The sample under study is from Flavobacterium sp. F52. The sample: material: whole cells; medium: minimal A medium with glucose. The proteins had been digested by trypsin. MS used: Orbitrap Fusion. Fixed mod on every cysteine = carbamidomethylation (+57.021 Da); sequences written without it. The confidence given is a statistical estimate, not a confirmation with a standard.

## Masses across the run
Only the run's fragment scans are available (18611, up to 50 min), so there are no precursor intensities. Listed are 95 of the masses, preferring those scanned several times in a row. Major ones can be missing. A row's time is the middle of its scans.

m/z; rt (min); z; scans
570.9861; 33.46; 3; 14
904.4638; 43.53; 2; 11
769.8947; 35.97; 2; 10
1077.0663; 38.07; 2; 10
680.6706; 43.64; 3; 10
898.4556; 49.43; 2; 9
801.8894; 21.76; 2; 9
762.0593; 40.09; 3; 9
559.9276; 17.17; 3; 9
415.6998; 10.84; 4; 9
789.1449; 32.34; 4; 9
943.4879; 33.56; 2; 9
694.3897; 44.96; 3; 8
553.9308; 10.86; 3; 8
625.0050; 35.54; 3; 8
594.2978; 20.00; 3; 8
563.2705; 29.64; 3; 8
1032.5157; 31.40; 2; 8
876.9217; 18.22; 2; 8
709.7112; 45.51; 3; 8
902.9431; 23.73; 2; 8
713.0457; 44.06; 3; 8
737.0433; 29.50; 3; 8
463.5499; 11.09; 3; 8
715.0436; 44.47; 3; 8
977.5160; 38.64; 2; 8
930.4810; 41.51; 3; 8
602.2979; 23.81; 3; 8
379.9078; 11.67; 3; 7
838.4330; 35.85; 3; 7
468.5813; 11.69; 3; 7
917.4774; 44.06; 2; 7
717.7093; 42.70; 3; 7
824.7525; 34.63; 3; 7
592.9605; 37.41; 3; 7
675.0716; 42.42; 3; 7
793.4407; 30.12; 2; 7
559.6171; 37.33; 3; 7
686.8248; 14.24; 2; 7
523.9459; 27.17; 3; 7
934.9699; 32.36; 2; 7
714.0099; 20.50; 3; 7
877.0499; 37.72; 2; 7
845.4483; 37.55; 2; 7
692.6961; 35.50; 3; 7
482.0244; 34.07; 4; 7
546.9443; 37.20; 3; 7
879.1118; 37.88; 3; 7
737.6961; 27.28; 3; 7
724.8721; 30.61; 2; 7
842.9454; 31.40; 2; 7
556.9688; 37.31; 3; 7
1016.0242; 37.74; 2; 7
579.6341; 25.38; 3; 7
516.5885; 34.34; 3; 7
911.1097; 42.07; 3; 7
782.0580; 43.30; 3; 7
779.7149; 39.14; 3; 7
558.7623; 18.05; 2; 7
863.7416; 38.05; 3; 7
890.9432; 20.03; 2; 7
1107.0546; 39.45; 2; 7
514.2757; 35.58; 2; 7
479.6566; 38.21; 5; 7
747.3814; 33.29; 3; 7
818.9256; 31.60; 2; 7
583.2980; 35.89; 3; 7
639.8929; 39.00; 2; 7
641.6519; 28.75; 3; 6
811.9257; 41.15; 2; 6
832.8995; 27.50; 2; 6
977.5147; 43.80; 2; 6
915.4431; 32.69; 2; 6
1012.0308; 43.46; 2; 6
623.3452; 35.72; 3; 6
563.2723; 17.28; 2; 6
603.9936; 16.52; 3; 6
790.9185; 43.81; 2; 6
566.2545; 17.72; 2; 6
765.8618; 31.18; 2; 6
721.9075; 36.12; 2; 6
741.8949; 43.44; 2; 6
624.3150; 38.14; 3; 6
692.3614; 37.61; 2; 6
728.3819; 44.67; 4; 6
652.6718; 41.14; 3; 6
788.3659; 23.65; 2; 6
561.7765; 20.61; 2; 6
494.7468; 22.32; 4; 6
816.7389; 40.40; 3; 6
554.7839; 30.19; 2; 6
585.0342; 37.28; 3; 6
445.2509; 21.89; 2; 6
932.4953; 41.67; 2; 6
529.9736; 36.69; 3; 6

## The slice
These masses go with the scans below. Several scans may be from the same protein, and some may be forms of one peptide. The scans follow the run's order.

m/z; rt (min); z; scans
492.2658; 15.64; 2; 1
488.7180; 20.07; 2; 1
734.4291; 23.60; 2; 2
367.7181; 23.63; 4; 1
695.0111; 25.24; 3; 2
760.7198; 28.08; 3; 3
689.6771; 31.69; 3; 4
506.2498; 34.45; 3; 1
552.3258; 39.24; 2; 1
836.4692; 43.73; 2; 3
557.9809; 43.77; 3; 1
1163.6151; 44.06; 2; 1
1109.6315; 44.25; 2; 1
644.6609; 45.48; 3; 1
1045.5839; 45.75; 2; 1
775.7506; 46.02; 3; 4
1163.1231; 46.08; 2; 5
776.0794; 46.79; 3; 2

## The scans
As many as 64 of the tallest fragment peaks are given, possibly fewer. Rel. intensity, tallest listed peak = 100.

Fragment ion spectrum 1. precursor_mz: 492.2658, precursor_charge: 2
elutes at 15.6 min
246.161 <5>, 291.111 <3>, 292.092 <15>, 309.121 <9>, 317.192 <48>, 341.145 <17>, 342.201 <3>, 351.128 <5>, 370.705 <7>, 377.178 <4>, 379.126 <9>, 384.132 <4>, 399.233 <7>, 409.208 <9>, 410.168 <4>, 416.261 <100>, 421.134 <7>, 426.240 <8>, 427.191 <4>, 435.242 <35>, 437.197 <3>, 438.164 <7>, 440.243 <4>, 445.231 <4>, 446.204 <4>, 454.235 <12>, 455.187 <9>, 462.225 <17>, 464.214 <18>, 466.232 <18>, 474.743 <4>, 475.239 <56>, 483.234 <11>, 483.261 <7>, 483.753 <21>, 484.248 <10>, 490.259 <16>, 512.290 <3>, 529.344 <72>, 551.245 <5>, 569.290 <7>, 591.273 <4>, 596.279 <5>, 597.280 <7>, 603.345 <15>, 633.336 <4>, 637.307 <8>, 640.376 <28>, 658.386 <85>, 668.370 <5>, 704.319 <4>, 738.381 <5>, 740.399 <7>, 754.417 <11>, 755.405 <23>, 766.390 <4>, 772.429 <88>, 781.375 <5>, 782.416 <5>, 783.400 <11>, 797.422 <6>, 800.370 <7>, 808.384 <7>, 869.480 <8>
Peak assignments:
* 317.192 = y3
* 416.261 = y4
* 529.344 = y5
* 658.386 = y6
* 772.429 = y7
* 869.480 = y8
* 435.242 = y8 2+
* 455.187 = b4
* 738.381 = b7
* 399.233 = y4-NH3
* 640.376 = y6-H2O
* 754.417 = y7-H2O
* 755.405 = y7-NH3
* 426.240 = y8-H2O 2+
* 309.121 = b3-NH3
* 438.164 = b4-NH3
* 551.245 = b5-NH3
* 427.191 = a4
* 483.261 = p-H2O 2+
* 483.753 = p-NH3 2+
* 341.145 = internal PNE
* 342.201 = internal ELV
Hits:
1. NPNELVAAR | 50%
2. NPNEIVAAR | 50%
These differ only by I and L, which have the same mass.
From: Glutamine--fructose-6-phosphate aminotransferase [isomerizing] (glmS, A0AAC9GI14, Flavobacterium anhuiense)

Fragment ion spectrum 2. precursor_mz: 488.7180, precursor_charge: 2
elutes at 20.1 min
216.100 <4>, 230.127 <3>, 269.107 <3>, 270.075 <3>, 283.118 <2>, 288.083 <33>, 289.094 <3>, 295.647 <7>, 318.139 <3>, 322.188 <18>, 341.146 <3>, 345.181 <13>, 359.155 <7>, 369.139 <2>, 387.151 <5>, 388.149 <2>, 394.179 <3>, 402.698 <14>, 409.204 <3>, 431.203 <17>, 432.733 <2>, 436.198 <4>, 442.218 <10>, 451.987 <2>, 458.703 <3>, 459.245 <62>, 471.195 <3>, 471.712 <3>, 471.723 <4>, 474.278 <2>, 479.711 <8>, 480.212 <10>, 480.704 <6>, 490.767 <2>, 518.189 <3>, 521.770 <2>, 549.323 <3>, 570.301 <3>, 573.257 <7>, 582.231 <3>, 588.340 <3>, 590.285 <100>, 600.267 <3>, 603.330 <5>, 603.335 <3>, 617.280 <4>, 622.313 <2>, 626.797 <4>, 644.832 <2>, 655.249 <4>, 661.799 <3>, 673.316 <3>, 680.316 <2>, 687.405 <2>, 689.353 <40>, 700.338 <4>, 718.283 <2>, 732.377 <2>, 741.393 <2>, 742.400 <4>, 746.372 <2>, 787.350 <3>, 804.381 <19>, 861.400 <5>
Peak assignments:
* 322.188 = y2
* 459.245 = y3
* 590.285 = y4
* 295.647 = y4 2+
* 689.353 = y5
* 345.181 = y5 2+
* 804.381 = y6
* 402.698 = y6 2+
* 861.400 = y7
* 431.203 = y7 2+
* 288.083 = b3
* 387.151 = b4
* 518.189 = b5
* 655.249 = b6
* 442.218 = y3-NH3
* 573.257 = y4-NH3
* 787.350 = y6-NH3
* 394.179 = y6-NH3 2+
* 270.075 = b3-H2O
* 369.139 = b4-H2O
* 359.155 = a4
* 479.711 = p-H2O 2+
* 269.107 = internal MH
Hits:
1. DGDVMHFR | 99%
From: Ribosome-binding ATPase YchF (ychF, A0AAC9CWP7, Flavobacterium anhuiense)

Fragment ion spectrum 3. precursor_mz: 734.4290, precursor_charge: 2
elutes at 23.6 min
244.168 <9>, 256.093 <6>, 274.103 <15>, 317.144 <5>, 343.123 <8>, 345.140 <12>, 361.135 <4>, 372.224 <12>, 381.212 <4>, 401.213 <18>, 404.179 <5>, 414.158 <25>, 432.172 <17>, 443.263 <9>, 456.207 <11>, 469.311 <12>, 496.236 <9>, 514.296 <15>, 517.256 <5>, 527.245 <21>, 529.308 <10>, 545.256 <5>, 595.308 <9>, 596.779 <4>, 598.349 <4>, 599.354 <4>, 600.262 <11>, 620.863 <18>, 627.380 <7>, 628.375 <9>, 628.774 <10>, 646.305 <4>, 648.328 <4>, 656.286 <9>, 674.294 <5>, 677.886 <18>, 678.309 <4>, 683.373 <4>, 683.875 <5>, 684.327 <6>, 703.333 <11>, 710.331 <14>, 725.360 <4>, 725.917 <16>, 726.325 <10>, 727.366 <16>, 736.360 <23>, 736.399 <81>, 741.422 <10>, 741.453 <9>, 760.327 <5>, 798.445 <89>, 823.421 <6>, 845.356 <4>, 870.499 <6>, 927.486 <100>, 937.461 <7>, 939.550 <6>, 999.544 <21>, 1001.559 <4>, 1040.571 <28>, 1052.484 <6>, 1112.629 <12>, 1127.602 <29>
Peak assignments:
* 401.213 = y3
* 529.308 = y4
* 628.375 = y5
* 741.453 = y6
* 870.499 = y7
* 999.544 = y8
* 1112.629 = y9
* 620.863 = y10 2+
* 677.886 = y11 2+
* 469.311 = b4
* 598.349 = b5
* 939.550 = b8
* 725.917 = p-NH3 2+
Hits:
1. INKLEELVKPER | 99%
From: Ribosome-binding ATPase YchF (ychF, A0AAC9CWP7, Flavobacterium anhuiense)

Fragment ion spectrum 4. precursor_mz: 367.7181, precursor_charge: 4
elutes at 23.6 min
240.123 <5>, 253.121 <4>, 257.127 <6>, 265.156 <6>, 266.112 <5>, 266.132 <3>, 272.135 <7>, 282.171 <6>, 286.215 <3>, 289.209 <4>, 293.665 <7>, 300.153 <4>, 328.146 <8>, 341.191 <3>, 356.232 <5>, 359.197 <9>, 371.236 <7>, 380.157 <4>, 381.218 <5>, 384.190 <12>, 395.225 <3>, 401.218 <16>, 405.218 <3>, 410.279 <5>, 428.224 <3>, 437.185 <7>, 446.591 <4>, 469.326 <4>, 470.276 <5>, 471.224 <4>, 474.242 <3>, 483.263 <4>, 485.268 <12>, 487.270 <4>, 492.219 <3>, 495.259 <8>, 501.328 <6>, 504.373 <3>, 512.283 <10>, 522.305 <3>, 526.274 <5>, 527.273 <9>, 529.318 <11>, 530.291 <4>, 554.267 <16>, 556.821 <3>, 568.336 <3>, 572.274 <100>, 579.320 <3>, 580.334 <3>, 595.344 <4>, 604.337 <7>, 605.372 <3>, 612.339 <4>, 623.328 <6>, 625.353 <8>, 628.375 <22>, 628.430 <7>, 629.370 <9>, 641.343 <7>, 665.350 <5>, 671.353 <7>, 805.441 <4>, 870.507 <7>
The same neutral mass as scan 3, at another charge and at about the same time. Shared peaks include scan 3's y3, y4, y5 and y7.
Peak assignments:
* 401.218 = y3
* 529.318 = y4
* 265.156 = y4 2+
* 628.375 = y5
* 371.236 = y6 2+
* 870.507 = y7
* 556.821 = y9 2+
* 356.232 = b3
* 470.276 = b8 2+
* 384.190 = y3-NH3
* 512.283 = y4-NH3
* 580.334 = b5-H2O
Hits:
1. INKLEELVKPER | 99%
From: Ribosome-binding ATPase YchF (ychF, A0AAC9CWP7, Flavobacterium anhuiense)

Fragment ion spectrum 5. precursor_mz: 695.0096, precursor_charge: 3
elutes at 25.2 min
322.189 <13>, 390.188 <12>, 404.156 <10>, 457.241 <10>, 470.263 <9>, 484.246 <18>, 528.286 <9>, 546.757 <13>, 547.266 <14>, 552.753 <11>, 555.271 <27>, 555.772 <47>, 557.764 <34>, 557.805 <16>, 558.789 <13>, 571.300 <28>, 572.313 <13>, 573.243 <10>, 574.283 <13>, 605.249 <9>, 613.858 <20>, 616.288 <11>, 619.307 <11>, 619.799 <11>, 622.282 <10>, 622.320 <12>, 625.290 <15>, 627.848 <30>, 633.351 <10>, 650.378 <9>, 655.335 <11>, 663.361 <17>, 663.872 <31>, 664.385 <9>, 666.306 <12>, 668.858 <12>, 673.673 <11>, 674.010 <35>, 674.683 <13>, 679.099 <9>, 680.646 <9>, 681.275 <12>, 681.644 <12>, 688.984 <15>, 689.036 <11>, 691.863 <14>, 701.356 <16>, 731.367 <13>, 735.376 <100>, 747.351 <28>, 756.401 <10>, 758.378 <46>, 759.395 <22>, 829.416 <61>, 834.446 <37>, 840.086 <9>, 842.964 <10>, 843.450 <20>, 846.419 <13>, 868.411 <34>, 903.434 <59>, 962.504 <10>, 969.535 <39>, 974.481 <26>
Peak assignments:
* 747.351 = y6
* 846.419 = y7
* 903.434 = y8
* 974.481 = y9
* 625.290 = y11 2+
* 731.367 = y13 2+
* 322.189 = b3
* 735.376 = b7
* 834.446 = b8
* 962.504 = b9
* 555.271 = b10 2+
* 619.307 = b12 2+
* 552.753 = y10-NH3 2+
* 616.288 = y11-H2O 2+
* 666.306 = y12-NH3 2+
* 547.266 = b5-H2O
* 546.757 = b10-NH3 2+
* 673.673 = p-CH4SO 3+
Hits:
1. LHANEGIVQM(+15.99)AGVEDNLEK | 99%
From: Glutamine--fructose-6-phosphate aminotransferase [isomerizing] (glmS, A0AAC9GI14, Flavobacterium anhuiense)

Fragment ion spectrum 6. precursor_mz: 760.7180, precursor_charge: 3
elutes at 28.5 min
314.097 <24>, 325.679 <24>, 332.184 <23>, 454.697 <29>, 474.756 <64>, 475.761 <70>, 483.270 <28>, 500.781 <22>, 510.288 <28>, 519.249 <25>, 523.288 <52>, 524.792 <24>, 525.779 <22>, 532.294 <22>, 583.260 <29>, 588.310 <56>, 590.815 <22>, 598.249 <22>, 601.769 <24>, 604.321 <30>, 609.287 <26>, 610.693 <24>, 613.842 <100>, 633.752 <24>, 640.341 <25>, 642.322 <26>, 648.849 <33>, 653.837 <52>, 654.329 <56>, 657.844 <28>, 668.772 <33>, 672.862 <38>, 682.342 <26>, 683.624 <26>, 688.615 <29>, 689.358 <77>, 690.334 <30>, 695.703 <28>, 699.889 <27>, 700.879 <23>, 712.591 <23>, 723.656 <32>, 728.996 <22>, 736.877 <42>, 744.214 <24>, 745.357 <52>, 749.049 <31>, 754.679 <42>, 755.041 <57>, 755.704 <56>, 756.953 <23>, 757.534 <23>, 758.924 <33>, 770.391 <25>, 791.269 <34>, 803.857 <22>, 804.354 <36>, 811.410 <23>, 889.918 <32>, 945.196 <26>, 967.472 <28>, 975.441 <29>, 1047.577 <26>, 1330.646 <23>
Peak assignments:
* 474.756 = b9 2+
* 1047.577 = b10
* 588.310 = b11 2+
* 653.837 = b12 2+
* 689.358 = b13 2+
* 755.041 = p-NH3 3+
Hits:
1. GRLHANEGIVQMAGVEDNLEK | 90%
From: Glutamine--fructose-6-phosphate aminotransferase [isomerizing] (glmS, A0AAC9GI14, Flavobacterium anhuiense)

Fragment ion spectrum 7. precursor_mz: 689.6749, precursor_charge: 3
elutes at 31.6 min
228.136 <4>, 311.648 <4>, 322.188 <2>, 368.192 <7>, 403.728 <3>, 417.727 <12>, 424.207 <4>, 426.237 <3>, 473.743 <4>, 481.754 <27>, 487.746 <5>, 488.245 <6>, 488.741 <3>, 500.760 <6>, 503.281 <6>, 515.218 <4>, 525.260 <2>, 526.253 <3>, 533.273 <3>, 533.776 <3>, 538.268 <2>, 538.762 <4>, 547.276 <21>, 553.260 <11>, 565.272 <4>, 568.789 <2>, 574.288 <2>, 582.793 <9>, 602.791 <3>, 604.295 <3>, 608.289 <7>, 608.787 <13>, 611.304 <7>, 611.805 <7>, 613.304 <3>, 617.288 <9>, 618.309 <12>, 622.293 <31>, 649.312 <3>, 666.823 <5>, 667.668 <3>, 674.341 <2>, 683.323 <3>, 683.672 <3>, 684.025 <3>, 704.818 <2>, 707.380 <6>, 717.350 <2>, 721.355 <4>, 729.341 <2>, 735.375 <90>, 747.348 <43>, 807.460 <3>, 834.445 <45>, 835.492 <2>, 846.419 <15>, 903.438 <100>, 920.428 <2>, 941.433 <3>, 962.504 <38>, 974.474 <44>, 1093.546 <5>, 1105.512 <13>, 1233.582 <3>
Relative to scan 5, the neutral mass is about 16.00 Da lighter. The peaks in common include that scan's b3, b7, b8, b9, y6, y7, y8 and y9. Shifted by that mass, divided by the ion's charge: scan 5's b10 2+ to 547.276, b12 2+ to 611.304, y11 2+ to 617.288.
Peak assignments:
* 503.281 = y4
* 618.309 = y5
* 747.348 = y6
* 846.419 = y7
* 903.438 = y8
* 974.474 = y9
* 487.746 = y9 2+
* 1105.512 = y10
* 553.260 = y10 2+
* 1233.582 = y11
* 617.288 = y11 2+
* 666.823 = y12 2+
* 322.188 = b3
* 565.272 = b5
* 622.293 = b6
* 311.648 = b6 2+
* 735.375 = b7
* 368.192 = b7 2+
* 834.445 = b8
* 417.727 = b8 2+
* 962.504 = b9
* 481.754 = b9 2+
* 1093.546 = b10
* 547.276 = b10 2+
* 582.793 = b11 2+
* 611.304 = b12 2+
* 729.341 = y6-H2O
* 608.289 = y11-H2O 2+
* 538.268 = b10-H2O 2+
* 538.762 = b10-NH3 2+
* 602.791 = b12-NH3 2+
* 707.380 = a7
* 683.672 = p-H2O 3+
* 488.245 = y9 2+ isotope
* 611.805 = b12 2+ isotope
Hits:
1. LHANEGIVQMAGVEDNLEK | 99%
From: Glutamine--fructose-6-phosphate aminotransferase [isomerizing] (glmS, A0AAC9GI14, Flavobacterium anhuiense)

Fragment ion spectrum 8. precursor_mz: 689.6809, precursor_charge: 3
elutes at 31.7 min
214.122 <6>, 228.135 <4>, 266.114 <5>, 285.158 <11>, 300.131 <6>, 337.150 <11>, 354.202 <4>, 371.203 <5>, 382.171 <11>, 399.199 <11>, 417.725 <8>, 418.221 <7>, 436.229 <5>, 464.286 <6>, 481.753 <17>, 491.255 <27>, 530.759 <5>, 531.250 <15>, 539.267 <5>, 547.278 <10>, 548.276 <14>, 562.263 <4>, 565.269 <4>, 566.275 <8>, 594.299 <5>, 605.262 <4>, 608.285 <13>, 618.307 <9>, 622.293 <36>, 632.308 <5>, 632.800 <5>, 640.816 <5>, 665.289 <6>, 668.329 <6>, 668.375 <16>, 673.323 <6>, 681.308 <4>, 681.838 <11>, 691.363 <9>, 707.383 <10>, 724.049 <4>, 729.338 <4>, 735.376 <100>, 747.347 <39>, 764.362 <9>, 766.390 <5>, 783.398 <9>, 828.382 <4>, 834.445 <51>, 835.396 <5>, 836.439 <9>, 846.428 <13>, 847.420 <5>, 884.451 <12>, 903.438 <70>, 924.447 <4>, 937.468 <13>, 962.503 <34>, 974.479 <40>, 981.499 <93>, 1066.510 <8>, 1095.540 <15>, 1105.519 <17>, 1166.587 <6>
Same precursor as scan 7 and at about the same time. Recurring here: that scan's b9 2+, b10 2+, y5, y6, y7, y8, y9 and y10.
Peak assignments:
* 618.307 = y5
* 747.347 = y6
* 846.428 = y7
* 903.438 = y8
* 974.479 = y9
* 1105.519 = y10
* 436.229 = b4
* 565.269 = b5
* 622.293 = b6
* 735.376 = b7
* 834.445 = b8
* 417.725 = b8 2+
* 962.503 = b9
* 481.753 = b9 2+
* 547.278 = b10 2+
* 729.338 = y6-H2O
* 608.285 = y11-H2O 2+
* 418.221 = b4-H2O
* 605.262 = b6-NH3
* 594.299 = a6
* 707.383 = a7
* 228.135 = internal VQ
Hits:
1. LHANEGIVQMAGVEDNLEK | 90%
From: Glutamine--fructose-6-phosphate aminotransferase [isomerizing] (glmS, A0AAC9GI14, Flavobacterium anhuiense)
Probably co-isolated: VNANPTDGFFVAK, 2+, precursor 690.35. Ions: b3 285.158, b4 399.199, y4 464.286, y6 668.375, y7 783.398, y8 884.451, y9 981.499, y10 1095.540, y11 1166.587

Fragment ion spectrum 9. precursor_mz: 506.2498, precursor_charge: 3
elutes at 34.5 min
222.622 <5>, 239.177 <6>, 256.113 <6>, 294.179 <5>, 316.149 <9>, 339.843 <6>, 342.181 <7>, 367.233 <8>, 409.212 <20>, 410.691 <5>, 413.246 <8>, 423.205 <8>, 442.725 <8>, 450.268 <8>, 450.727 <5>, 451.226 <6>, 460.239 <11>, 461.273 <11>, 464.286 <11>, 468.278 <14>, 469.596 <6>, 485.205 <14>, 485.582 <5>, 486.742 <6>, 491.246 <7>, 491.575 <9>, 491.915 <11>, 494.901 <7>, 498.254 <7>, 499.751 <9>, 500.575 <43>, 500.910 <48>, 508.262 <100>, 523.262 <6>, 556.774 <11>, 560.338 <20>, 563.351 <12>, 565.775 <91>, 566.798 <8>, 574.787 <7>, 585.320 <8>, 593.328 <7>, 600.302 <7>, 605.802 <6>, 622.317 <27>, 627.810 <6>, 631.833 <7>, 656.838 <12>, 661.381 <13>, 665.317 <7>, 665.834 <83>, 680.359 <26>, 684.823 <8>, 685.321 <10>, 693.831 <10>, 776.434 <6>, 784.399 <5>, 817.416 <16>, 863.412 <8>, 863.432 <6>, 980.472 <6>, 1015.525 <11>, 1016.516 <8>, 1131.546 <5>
Peak assignments:
* 294.179 = y2
* 464.286 = y4
* 593.328 = y5
* 680.359 = y6
* 817.416 = y7
* 409.212 = y7 2+
* 1015.525 = y9
* 508.262 = y9 2+
* 565.775 = y10 2+
* 622.317 = y11 2+
* 665.834 = y12 2+
* 450.727 = y8-H2O 2+
* 451.226 = y8-NH3 2+
* 499.751 = y9-NH3 2+
* 556.774 = y10-H2O 2+
* 500.575 = p-NH3 3+
* 316.149 = internal SID
* 500.910 = p-NH3 3+ isotope
Hits:
1. WSIDPTHSEIGFK | 99%
From: Protein YceI (yceI_1, A0AAC9GH56, Flavobacterium anhuiense)

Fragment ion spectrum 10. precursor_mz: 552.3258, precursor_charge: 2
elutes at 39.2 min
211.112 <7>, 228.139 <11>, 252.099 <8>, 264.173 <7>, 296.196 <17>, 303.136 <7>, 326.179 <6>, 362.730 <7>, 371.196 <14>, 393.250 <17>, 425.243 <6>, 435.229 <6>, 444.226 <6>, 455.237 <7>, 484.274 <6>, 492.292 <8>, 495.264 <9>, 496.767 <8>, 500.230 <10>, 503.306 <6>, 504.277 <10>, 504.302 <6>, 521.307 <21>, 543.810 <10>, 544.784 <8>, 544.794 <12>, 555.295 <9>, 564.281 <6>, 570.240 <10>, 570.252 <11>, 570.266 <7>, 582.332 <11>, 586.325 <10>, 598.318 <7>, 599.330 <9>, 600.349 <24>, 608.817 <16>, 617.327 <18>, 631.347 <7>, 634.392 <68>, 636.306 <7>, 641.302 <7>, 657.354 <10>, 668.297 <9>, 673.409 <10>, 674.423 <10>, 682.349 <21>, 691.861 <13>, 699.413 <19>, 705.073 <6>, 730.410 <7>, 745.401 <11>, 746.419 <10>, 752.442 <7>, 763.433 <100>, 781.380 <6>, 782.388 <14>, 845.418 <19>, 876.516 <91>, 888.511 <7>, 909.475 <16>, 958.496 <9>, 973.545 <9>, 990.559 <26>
Peak assignments:
* 393.250 = y3
* 521.307 = y4
* 634.392 = y5
* 763.433 = y6
* 876.516 = y7
* 990.559 = y8
* 504.277 = y4-NH3
* 543.810 = p-NH3 2+
* 484.274 = internal IELQ
Hits:
1. LNIELQFVK | 98%
From: Protein YceI (yceI_1, A0AAC9GH56, Flavobacterium anhuiense)

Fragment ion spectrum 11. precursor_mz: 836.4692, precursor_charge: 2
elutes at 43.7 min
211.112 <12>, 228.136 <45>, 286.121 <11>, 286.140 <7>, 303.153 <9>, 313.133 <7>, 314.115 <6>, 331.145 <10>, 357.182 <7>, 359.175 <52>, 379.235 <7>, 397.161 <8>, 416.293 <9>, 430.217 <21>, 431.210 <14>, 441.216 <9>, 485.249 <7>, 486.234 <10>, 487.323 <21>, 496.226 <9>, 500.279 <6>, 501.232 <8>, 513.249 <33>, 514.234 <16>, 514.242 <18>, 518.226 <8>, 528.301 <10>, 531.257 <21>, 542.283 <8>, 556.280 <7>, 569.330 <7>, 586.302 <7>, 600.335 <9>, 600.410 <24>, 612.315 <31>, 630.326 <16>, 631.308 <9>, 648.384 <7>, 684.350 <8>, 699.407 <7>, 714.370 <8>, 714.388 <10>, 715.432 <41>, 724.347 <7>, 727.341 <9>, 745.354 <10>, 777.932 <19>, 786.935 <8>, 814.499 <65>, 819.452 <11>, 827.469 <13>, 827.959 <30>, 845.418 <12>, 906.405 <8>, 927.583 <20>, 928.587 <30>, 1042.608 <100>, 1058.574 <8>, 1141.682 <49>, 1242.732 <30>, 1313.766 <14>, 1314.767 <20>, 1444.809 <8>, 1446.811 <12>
Peak assignments:
* 416.293 = y4
* 487.323 = y5
* 600.410 = y6
* 715.432 = y7
* 814.499 = y8
* 927.583 = y9
* 1042.608 = y10
* 1141.682 = y11
* 1242.732 = y12
* 1313.766 = y13
* 1444.809 = y14
* 786.935 = y15 2+
* 228.136 = b2
* 359.175 = b3
* 430.217 = b4
* 531.257 = b5
* 630.326 = b6
* 745.354 = b7
* 648.384 = y13-H2O 2+
* 714.388 = y14-NH3 2+
* 777.932 = y15-H2O 2+
* 211.112 = b2-NH3
* 513.249 = b5-H2O
* 514.234 = b5-NH3
* 612.315 = b6-H2O
* 727.341 = b7-H2O
* 827.469 = p-H2O 2+
* 827.959 = p-NH3 2+
* 331.145 = internal QMA
* 1314.767 = y13 isotope
Hits:
1. VQMATVDIVDIAGLVK | 99%
From: Ribosome-binding ATPase YchF (ychF, A0AAC9CWP7, Flavobacterium anhuiense)

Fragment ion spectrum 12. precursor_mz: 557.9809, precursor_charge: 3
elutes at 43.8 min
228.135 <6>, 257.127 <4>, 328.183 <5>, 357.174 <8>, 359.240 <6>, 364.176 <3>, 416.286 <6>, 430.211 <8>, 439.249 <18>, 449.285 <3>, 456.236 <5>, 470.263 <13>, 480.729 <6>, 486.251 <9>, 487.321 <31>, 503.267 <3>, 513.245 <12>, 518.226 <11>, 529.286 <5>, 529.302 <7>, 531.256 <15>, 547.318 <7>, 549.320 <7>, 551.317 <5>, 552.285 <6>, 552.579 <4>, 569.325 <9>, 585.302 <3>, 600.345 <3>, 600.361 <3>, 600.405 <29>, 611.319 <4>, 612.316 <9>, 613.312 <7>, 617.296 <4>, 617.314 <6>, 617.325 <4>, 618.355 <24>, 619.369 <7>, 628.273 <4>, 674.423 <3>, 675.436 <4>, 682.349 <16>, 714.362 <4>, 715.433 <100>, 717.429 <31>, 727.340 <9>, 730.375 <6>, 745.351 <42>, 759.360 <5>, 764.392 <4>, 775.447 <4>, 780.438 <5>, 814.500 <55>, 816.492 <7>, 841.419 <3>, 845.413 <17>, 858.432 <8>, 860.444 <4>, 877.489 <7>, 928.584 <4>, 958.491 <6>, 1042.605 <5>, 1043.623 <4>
The same neutral mass as scan 11, in a different charge state and at about the same time. Shared peaks include that scan's b5, b7, y4, y5, y6, y7, y8 and y10.
Peak assignments:
* 416.286 = y4
* 487.321 = y5
* 600.405 = y6
* 715.433 = y7
* 814.500 = y8
* 1042.605 = y10
* 228.135 = b2
* 430.211 = b4
* 531.256 = b5
* 745.351 = b7
* 858.432 = b8
* 513.245 = b5-H2O
* 612.316 = b6-H2O
* 727.340 = b7-H2O
* 841.419 = b8-NH3
* 328.183 = internal VDI
* 357.174 = internal DIAG
Hits:
1. VQMATVDIVDIAGLVK | 99%
From: Ribosome-binding ATPase YchF (ychF, A0AAC9CWP7, Flavobacterium anhuiense)

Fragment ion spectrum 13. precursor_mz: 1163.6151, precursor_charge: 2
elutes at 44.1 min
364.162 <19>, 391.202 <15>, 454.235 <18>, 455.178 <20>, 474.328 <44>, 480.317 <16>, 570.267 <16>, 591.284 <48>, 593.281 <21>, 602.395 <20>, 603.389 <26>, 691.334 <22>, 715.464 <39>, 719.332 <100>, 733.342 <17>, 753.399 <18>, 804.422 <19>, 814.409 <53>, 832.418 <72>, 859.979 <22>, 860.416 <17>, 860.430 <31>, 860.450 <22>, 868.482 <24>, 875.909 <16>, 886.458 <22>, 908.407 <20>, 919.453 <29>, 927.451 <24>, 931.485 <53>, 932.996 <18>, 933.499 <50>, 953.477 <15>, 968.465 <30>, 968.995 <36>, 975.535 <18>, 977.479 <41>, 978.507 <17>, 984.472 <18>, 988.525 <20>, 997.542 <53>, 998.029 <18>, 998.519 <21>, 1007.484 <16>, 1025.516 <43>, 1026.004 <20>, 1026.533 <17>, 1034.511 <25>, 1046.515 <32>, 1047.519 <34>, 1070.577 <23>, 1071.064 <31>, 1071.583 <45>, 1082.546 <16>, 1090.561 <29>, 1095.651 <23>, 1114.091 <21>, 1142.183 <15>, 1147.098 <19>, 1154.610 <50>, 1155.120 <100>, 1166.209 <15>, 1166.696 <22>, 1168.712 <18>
Peak assignments:
* 474.328 = y4
* 602.395 = y5
* 715.464 = y6
* 868.482 = y15 2+
* 932.996 = y16 2+
* 1070.577 = y19 2+
* 1114.091 = y20 2+
* 391.202 = b4
* 591.284 = b6
* 719.332 = b7
* 832.418 = b8
* 931.485 = b9
* 1046.515 = b10
* 977.479 = b18 2+
* 1090.561 = b20 2+
* 859.979 = y15-NH3 2+
* 988.525 = y18-NH3 2+
* 814.409 = b8-H2O
* 968.465 = b18-H2O 2+
* 1025.516 = b19-NH3 2+
* 804.422 = a8
* 1154.610 = p-H2O 2+
* 1155.120 = p-NH3 2+
* 1047.519 = b10 isotope
Hits:
1. VSFGAEQIVDN(+0.98)AHEIIQTLIK | 50%
2. VSFGAEQIVDNAHEIIQ(+0.98)TLIK | 10%
The peaks do not settle the modification site.

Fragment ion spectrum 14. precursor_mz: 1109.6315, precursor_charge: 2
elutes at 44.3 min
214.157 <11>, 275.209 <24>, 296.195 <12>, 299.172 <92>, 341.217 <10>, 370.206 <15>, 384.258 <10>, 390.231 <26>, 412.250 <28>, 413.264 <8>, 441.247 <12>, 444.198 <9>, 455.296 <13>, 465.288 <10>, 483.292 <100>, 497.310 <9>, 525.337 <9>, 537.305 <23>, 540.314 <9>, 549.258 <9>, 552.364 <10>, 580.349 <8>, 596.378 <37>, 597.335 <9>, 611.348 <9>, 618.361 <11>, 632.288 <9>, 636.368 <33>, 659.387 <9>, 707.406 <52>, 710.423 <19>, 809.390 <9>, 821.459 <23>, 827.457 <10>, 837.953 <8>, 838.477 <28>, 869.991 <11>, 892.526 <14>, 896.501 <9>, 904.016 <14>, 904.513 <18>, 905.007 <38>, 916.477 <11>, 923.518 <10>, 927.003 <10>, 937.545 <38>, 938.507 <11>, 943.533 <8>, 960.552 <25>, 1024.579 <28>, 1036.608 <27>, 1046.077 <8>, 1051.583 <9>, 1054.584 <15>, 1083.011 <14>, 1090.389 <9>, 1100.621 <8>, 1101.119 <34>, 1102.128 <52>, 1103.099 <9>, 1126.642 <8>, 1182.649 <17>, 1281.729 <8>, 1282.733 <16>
Peak assignments:
* 275.209 = y2
* 390.231 = y3
* 537.305 = y4
* 636.368 = y5
* 707.406 = y6
* 1054.584 = y9
* 1182.649 = y11
* 1281.729 = y12
* 904.016 = y17 2+
* 960.552 = y18 2+
* 1024.579 = y19 2+
* 299.172 = b3
* 412.250 = b4
* 483.292 = b5
* 596.378 = b6
* 710.423 = b7
* 838.477 = b8
* 937.545 = b9
* 1036.608 = b10
* 618.361 = y5-H2O
* 465.288 = b5-H2O
* 821.459 = b8-NH3
* 384.258 = a4
* 455.296 = a5
* 1100.621 = p-H2O 2+
* 1101.119 = p-NH3 2+
* 341.217 = internal VQI
* 441.247 = internal NQVV
* 904.513 = y17 2+ isotope
* 905.007 = y17 2+ 2nd isotope
Hits:
1. AVQIALNQVVGAYAIAVFDKK | 99%
From: Glutamine--fructose-6-phosphate aminotransferase [isomerizing] (glmS, A0AAC9GI14, Flavobacterium anhuiense)

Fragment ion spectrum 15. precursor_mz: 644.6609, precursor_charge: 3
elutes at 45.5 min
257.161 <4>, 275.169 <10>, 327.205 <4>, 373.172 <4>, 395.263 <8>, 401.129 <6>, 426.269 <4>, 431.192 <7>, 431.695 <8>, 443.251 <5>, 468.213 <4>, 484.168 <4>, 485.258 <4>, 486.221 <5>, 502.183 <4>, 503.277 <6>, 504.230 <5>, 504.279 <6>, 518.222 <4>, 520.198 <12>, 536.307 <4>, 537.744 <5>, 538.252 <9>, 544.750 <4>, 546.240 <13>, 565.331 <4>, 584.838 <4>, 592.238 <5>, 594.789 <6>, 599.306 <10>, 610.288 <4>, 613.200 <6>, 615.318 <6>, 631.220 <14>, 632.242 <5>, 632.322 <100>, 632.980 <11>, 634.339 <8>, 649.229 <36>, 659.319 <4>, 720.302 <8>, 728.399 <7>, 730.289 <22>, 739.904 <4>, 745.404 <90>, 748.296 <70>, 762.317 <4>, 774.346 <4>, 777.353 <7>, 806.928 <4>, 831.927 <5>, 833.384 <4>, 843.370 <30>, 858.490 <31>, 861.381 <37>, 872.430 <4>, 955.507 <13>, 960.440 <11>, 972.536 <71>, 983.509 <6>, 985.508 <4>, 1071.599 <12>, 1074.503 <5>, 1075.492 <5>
Peak assignments:
* 275.169 = y2
* 503.277 = y4
* 632.322 = y5
* 745.404 = y6
* 858.490 = y7
* 972.536 = y8
* 1071.599 = y9
* 536.307 = y9 2+
* 520.198 = b5
* 649.229 = b6
* 748.296 = b7
* 861.381 = b8
* 960.440 = b9
* 1074.503 = b10
* 257.161 = y2-H2O
* 955.507 = y8-NH3
* 401.129 = b4-H2O
* 502.183 = b5-H2O
* 631.220 = b6-H2O
* 730.289 = b7-H2O
* 843.370 = b8-H2O
* 720.302 = a7
* 833.384 = a8
* 426.269 = internal VLVN
* 443.251 = internal TEVL
* 485.258 = internal LIEE
* 486.221 = internal EEVQ
Hits:
1. SDTDTEVLVNLIEEVQK | 99%
From: Glutamine--fructose-6-phosphate aminotransferase [isomerizing] (glmS, A0AAC9GI14, Flavobacterium anhuiense)

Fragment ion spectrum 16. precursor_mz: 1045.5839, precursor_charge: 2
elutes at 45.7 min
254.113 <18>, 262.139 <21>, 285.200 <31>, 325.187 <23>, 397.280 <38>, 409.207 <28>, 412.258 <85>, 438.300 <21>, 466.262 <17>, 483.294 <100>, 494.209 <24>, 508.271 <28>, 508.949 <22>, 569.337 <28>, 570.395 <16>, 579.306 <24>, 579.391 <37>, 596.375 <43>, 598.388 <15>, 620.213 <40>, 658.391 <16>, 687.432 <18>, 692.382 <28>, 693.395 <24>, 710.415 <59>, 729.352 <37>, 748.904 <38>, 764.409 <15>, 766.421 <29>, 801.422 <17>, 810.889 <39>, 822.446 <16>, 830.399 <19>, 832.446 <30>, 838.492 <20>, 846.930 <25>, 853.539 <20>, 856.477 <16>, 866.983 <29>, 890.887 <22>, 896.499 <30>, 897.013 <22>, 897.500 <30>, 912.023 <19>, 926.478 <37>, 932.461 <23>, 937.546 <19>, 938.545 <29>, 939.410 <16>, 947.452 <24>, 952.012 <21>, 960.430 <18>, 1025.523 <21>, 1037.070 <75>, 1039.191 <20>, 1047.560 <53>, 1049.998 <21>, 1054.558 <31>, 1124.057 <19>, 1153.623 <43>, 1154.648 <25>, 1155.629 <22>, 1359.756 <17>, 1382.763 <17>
Relative to scan 14, the neutral mass is about 128.10 Da lighter. The peaks in common include scan 14's b4, b5, b6, b7, b8 and b9. Shifted by that mass: scan 14's y3 to 262.139 (y2 here), y4 to 409.207 (y3 here), y5 to 508.271 (y4 here), y6 to 579.306 (y5 here), y11 to 1054.558 (y10 here).
Peak assignments:
* 262.139 = y2
* 409.207 = y3
* 508.271 = y4
* 579.306 = y5
* 1054.558 = y10
* 1153.623 = y11
* 896.499 = y17 2+
* 412.258 = b4
* 483.294 = b5
* 596.375 = b6
* 710.415 = b7
* 838.492 = b8
* 937.546 = b9
* 952.012 = y18-NH3 2+
* 466.262 = b5-NH3
* 693.395 = b7-NH3
* 1037.070 = p-NH3 2+
Hits:
1. AVQIALNQVVGAYAIAVFDK | 99%
From: Glutamine--fructose-6-phosphate aminotransferase [isomerizing] (glmS, A0AAC9GI14, Flavobacterium anhuiense)

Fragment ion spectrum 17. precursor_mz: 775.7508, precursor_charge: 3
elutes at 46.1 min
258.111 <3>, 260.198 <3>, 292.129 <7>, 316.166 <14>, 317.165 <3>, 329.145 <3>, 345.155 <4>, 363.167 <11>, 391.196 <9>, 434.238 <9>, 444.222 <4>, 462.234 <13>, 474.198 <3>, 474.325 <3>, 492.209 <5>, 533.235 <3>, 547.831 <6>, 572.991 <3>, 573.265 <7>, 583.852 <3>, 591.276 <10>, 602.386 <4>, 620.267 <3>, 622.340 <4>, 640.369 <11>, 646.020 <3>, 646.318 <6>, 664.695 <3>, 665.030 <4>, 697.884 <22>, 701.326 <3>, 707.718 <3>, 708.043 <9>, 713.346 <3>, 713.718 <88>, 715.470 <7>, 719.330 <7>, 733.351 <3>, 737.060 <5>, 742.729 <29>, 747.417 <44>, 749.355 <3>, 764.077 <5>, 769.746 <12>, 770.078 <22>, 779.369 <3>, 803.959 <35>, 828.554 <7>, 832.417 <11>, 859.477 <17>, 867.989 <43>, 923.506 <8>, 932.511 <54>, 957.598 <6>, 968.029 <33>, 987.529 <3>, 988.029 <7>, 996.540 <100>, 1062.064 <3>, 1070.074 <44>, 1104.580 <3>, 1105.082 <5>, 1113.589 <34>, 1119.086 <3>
Peak assignments:
* 260.198 = y2
* 474.325 = y4
* 602.386 = y5
* 715.470 = y6
* 828.554 = y7
* 957.598 = y8
* 547.831 = y9 2+
* 640.369 = y11 2+
* 697.884 = y12 2+
* 747.417 = y13 2+
* 803.959 = y14 2+
* 867.989 = y15 2+
* 932.511 = y16 2+
* 968.029 = y17 2+
* 996.540 = y18 2+
* 664.695 = y18 3+
* 1070.074 = y19 2+
* 713.718 = y19 3+
* 1113.589 = y20 2+
* 742.729 = y20 3+
* 391.196 = b4
* 462.234 = b5
* 591.276 = b6
* 719.330 = b7
* 832.417 = b8
* 749.355 = b14 2+
* 859.477 = y15-NH3 2+
* 923.506 = y16-H2O 2+
* 987.529 = y18-H2O 2+
* 988.029 = y18-NH3 2+
* 1104.580 = y20-H2O 2+
* 1105.082 = y20-NH3 2+
* 316.166 = b3-H2O
* 444.222 = b5-H2O
* 573.265 = b6-H2O
* 701.326 = b7-H2O
* 434.238 = a5
* 769.746 = p-H2O 3+
* 770.078 = p-NH3 3+
* 292.129 = internal SFG
* 329.145 = internal AEQ
* 363.167 = internal SFGA
* 665.030 = y18 3+ isotope
Hits:
1. VSFGAEQIVDNAHEIIQTLIK | 99%

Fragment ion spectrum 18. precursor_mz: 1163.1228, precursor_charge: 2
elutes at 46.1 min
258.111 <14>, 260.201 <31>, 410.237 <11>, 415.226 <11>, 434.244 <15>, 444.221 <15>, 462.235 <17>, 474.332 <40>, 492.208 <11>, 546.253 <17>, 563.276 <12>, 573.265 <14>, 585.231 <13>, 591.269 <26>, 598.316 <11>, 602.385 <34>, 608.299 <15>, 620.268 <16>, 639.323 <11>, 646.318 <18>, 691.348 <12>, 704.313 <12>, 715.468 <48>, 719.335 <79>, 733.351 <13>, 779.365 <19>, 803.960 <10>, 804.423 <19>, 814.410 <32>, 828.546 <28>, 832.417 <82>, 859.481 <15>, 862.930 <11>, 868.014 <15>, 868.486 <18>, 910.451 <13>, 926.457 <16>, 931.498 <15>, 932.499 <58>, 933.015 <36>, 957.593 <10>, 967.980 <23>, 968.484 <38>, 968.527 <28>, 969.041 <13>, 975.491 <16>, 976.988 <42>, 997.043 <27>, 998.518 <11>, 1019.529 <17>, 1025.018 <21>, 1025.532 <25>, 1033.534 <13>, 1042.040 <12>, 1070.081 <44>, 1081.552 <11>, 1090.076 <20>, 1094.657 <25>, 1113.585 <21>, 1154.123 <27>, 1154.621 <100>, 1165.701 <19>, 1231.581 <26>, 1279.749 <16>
The same neutral mass as scan 17, at another charge and at about the same time. Shared peaks include scan 17's y5, y6, y7, y8, y14 2+, y16 2+, y19 2+ and y20 2+.
Peak assignments:
* 260.201 = y2
* 474.332 = y4
* 602.385 = y5
* 715.468 = y6
* 828.546 = y7
* 957.593 = y8
* 1094.657 = y9
* 1165.701 = y10
* 1279.749 = y11
* 803.960 = y14 2+
* 932.499 = y16 2+
* 1070.081 = y19 2+
* 1113.585 = y20 2+
* 462.235 = b5
* 591.269 = b6
* 719.335 = b7
* 832.417 = b8
* 931.498 = b9
* 1231.581 = b12
* 926.457 = b17 2+
* 976.988 = b18 2+
* 1033.534 = b19 2+
* 1090.076 = b20 2+
* 859.481 = y15-NH3 2+
* 444.221 = b5-H2O
* 573.265 = b6-H2O
* 814.410 = b8-H2O
* 967.980 = b18-H2O 2+
* 968.484 = b18-NH3 2+
* 1025.018 = b19-NH3 2+
* 1081.552 = b20-NH3 2+
* 804.423 = a8
* 1154.123 = p-H2O 2+
* 1154.621 = p-NH3 2+
Hits:
1. VSFGAEQIVDNAHEIIQTLIK | 99%

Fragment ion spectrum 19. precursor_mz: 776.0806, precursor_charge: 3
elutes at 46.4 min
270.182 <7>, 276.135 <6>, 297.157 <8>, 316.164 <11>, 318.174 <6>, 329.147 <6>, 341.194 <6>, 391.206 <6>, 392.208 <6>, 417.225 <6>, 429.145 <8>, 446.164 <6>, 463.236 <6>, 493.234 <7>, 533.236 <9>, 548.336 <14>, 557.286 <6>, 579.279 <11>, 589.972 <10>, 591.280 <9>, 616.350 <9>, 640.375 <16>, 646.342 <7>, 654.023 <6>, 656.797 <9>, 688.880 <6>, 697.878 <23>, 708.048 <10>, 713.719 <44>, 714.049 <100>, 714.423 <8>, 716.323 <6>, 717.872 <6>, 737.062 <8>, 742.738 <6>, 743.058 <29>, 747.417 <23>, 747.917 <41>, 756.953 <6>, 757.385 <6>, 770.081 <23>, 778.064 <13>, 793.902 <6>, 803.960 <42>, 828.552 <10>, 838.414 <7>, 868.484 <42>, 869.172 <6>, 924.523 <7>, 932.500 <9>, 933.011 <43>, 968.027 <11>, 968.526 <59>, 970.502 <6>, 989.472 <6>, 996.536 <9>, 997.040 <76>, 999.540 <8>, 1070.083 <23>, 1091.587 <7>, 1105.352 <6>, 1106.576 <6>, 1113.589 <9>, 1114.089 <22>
Relative to scan 18, this peptide measures about 0.99 Da heavier. Recurring here: that scan's b6, y7 and y14 2+. Shifted by that mass, divided by the ion's charge: that scan's y16 2+ to 933.011, y20 2+ to 1114.089.
Peak assignments:
* 828.552 = y7
* 640.375 = y11 2+
* 697.878 = y12 2+
* 747.417 = y13 2+
* 803.960 = y14 2+
* 868.484 = y15 2+
* 933.011 = y16 2+
* 968.526 = y17 2+
* 997.040 = y18 2+
* 714.049 = y19 3+
* 1114.089 = y20 2+
* 743.058 = y20 3+
* 591.280 = b6
* 688.880 = y12-H2O 2+
* 316.164 = b3-H2O
* 770.081 = p-H2O 3+
* 276.135 = internal FGA
* 329.147 = internal VDN
* 747.917 = y13 2+ isotope
Hits:
1. VSFGAEQ(+0.98)IVDNAHEIIQTLIK | 98%

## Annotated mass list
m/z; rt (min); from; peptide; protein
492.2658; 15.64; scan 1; NPNELVAAR (I or L uncertain); glmS
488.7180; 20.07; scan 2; DGDVMHFR; ychF
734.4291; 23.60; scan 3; INKLEELVKPER; ychF
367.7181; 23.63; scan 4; INKLEELVKPER; ychF
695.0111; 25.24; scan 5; LHANEGIVQM(+15.99)AGVEDNLEK; glmS
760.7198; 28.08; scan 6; GRLHANEGIVQMAGVEDNLEK; glmS
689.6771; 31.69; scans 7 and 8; LHANEGIVQMAGVEDNLEK; glmS
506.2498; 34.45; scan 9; WSIDPTHSEIGFK; Protein YceI (A0AAC9GH56)
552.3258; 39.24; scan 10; LNIELQFVK; Protein YceI (A0AAC9GH56)
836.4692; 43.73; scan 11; VQMATVDIVDIAGLVK; ychF
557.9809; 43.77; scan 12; VQMATVDIVDIAGLVK; ychF
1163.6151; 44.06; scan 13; VSFGAEQIVDN(+0.98)AHEIIQTLIK (uncertain); -
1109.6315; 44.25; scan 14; AVQIALNQVVGAYAIAVFDKK; glmS
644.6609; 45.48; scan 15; SDTDTEVLVNLIEEVQK; glmS
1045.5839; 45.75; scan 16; AVQIALNQVVGAYAIAVFDK; glmS
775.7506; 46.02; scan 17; VSFGAEQIVDNAHEIIQTLIK; -
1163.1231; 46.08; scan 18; VSFGAEQIVDNAHEIIQTLIK; -
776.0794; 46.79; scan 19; VSFGAEQ(+0.98)IVDNAHEIIQTLIK; -

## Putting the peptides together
- Scans 1, 5, 6, 7, 8, 14, 15 and 16: 6 peptides of Glutamine--fructose-6-phosphate aminotransferase [isomerizing] (glmS, A0AAC9GI14, Flavobacterium anhuiense). These scans cover residues 124-140, 149-178 and 276-296 of its 616 residues.
- Scans 2, 3, 4, 11 and 12: 3 peptides of Ribosome-binding ATPase YchF (ychF, A0AAC9CWP7, Flavobacterium anhuiense). These scans cover residues 49-76 and 354-361 of its 364 residues.
- Scans 9 and 10: 2 peptides of Protein YceI (yceI_1, A0AAC9GH56, Flavobacterium anhuiense). These scans cover residues 6-18 and 167-175 of its 177 residues.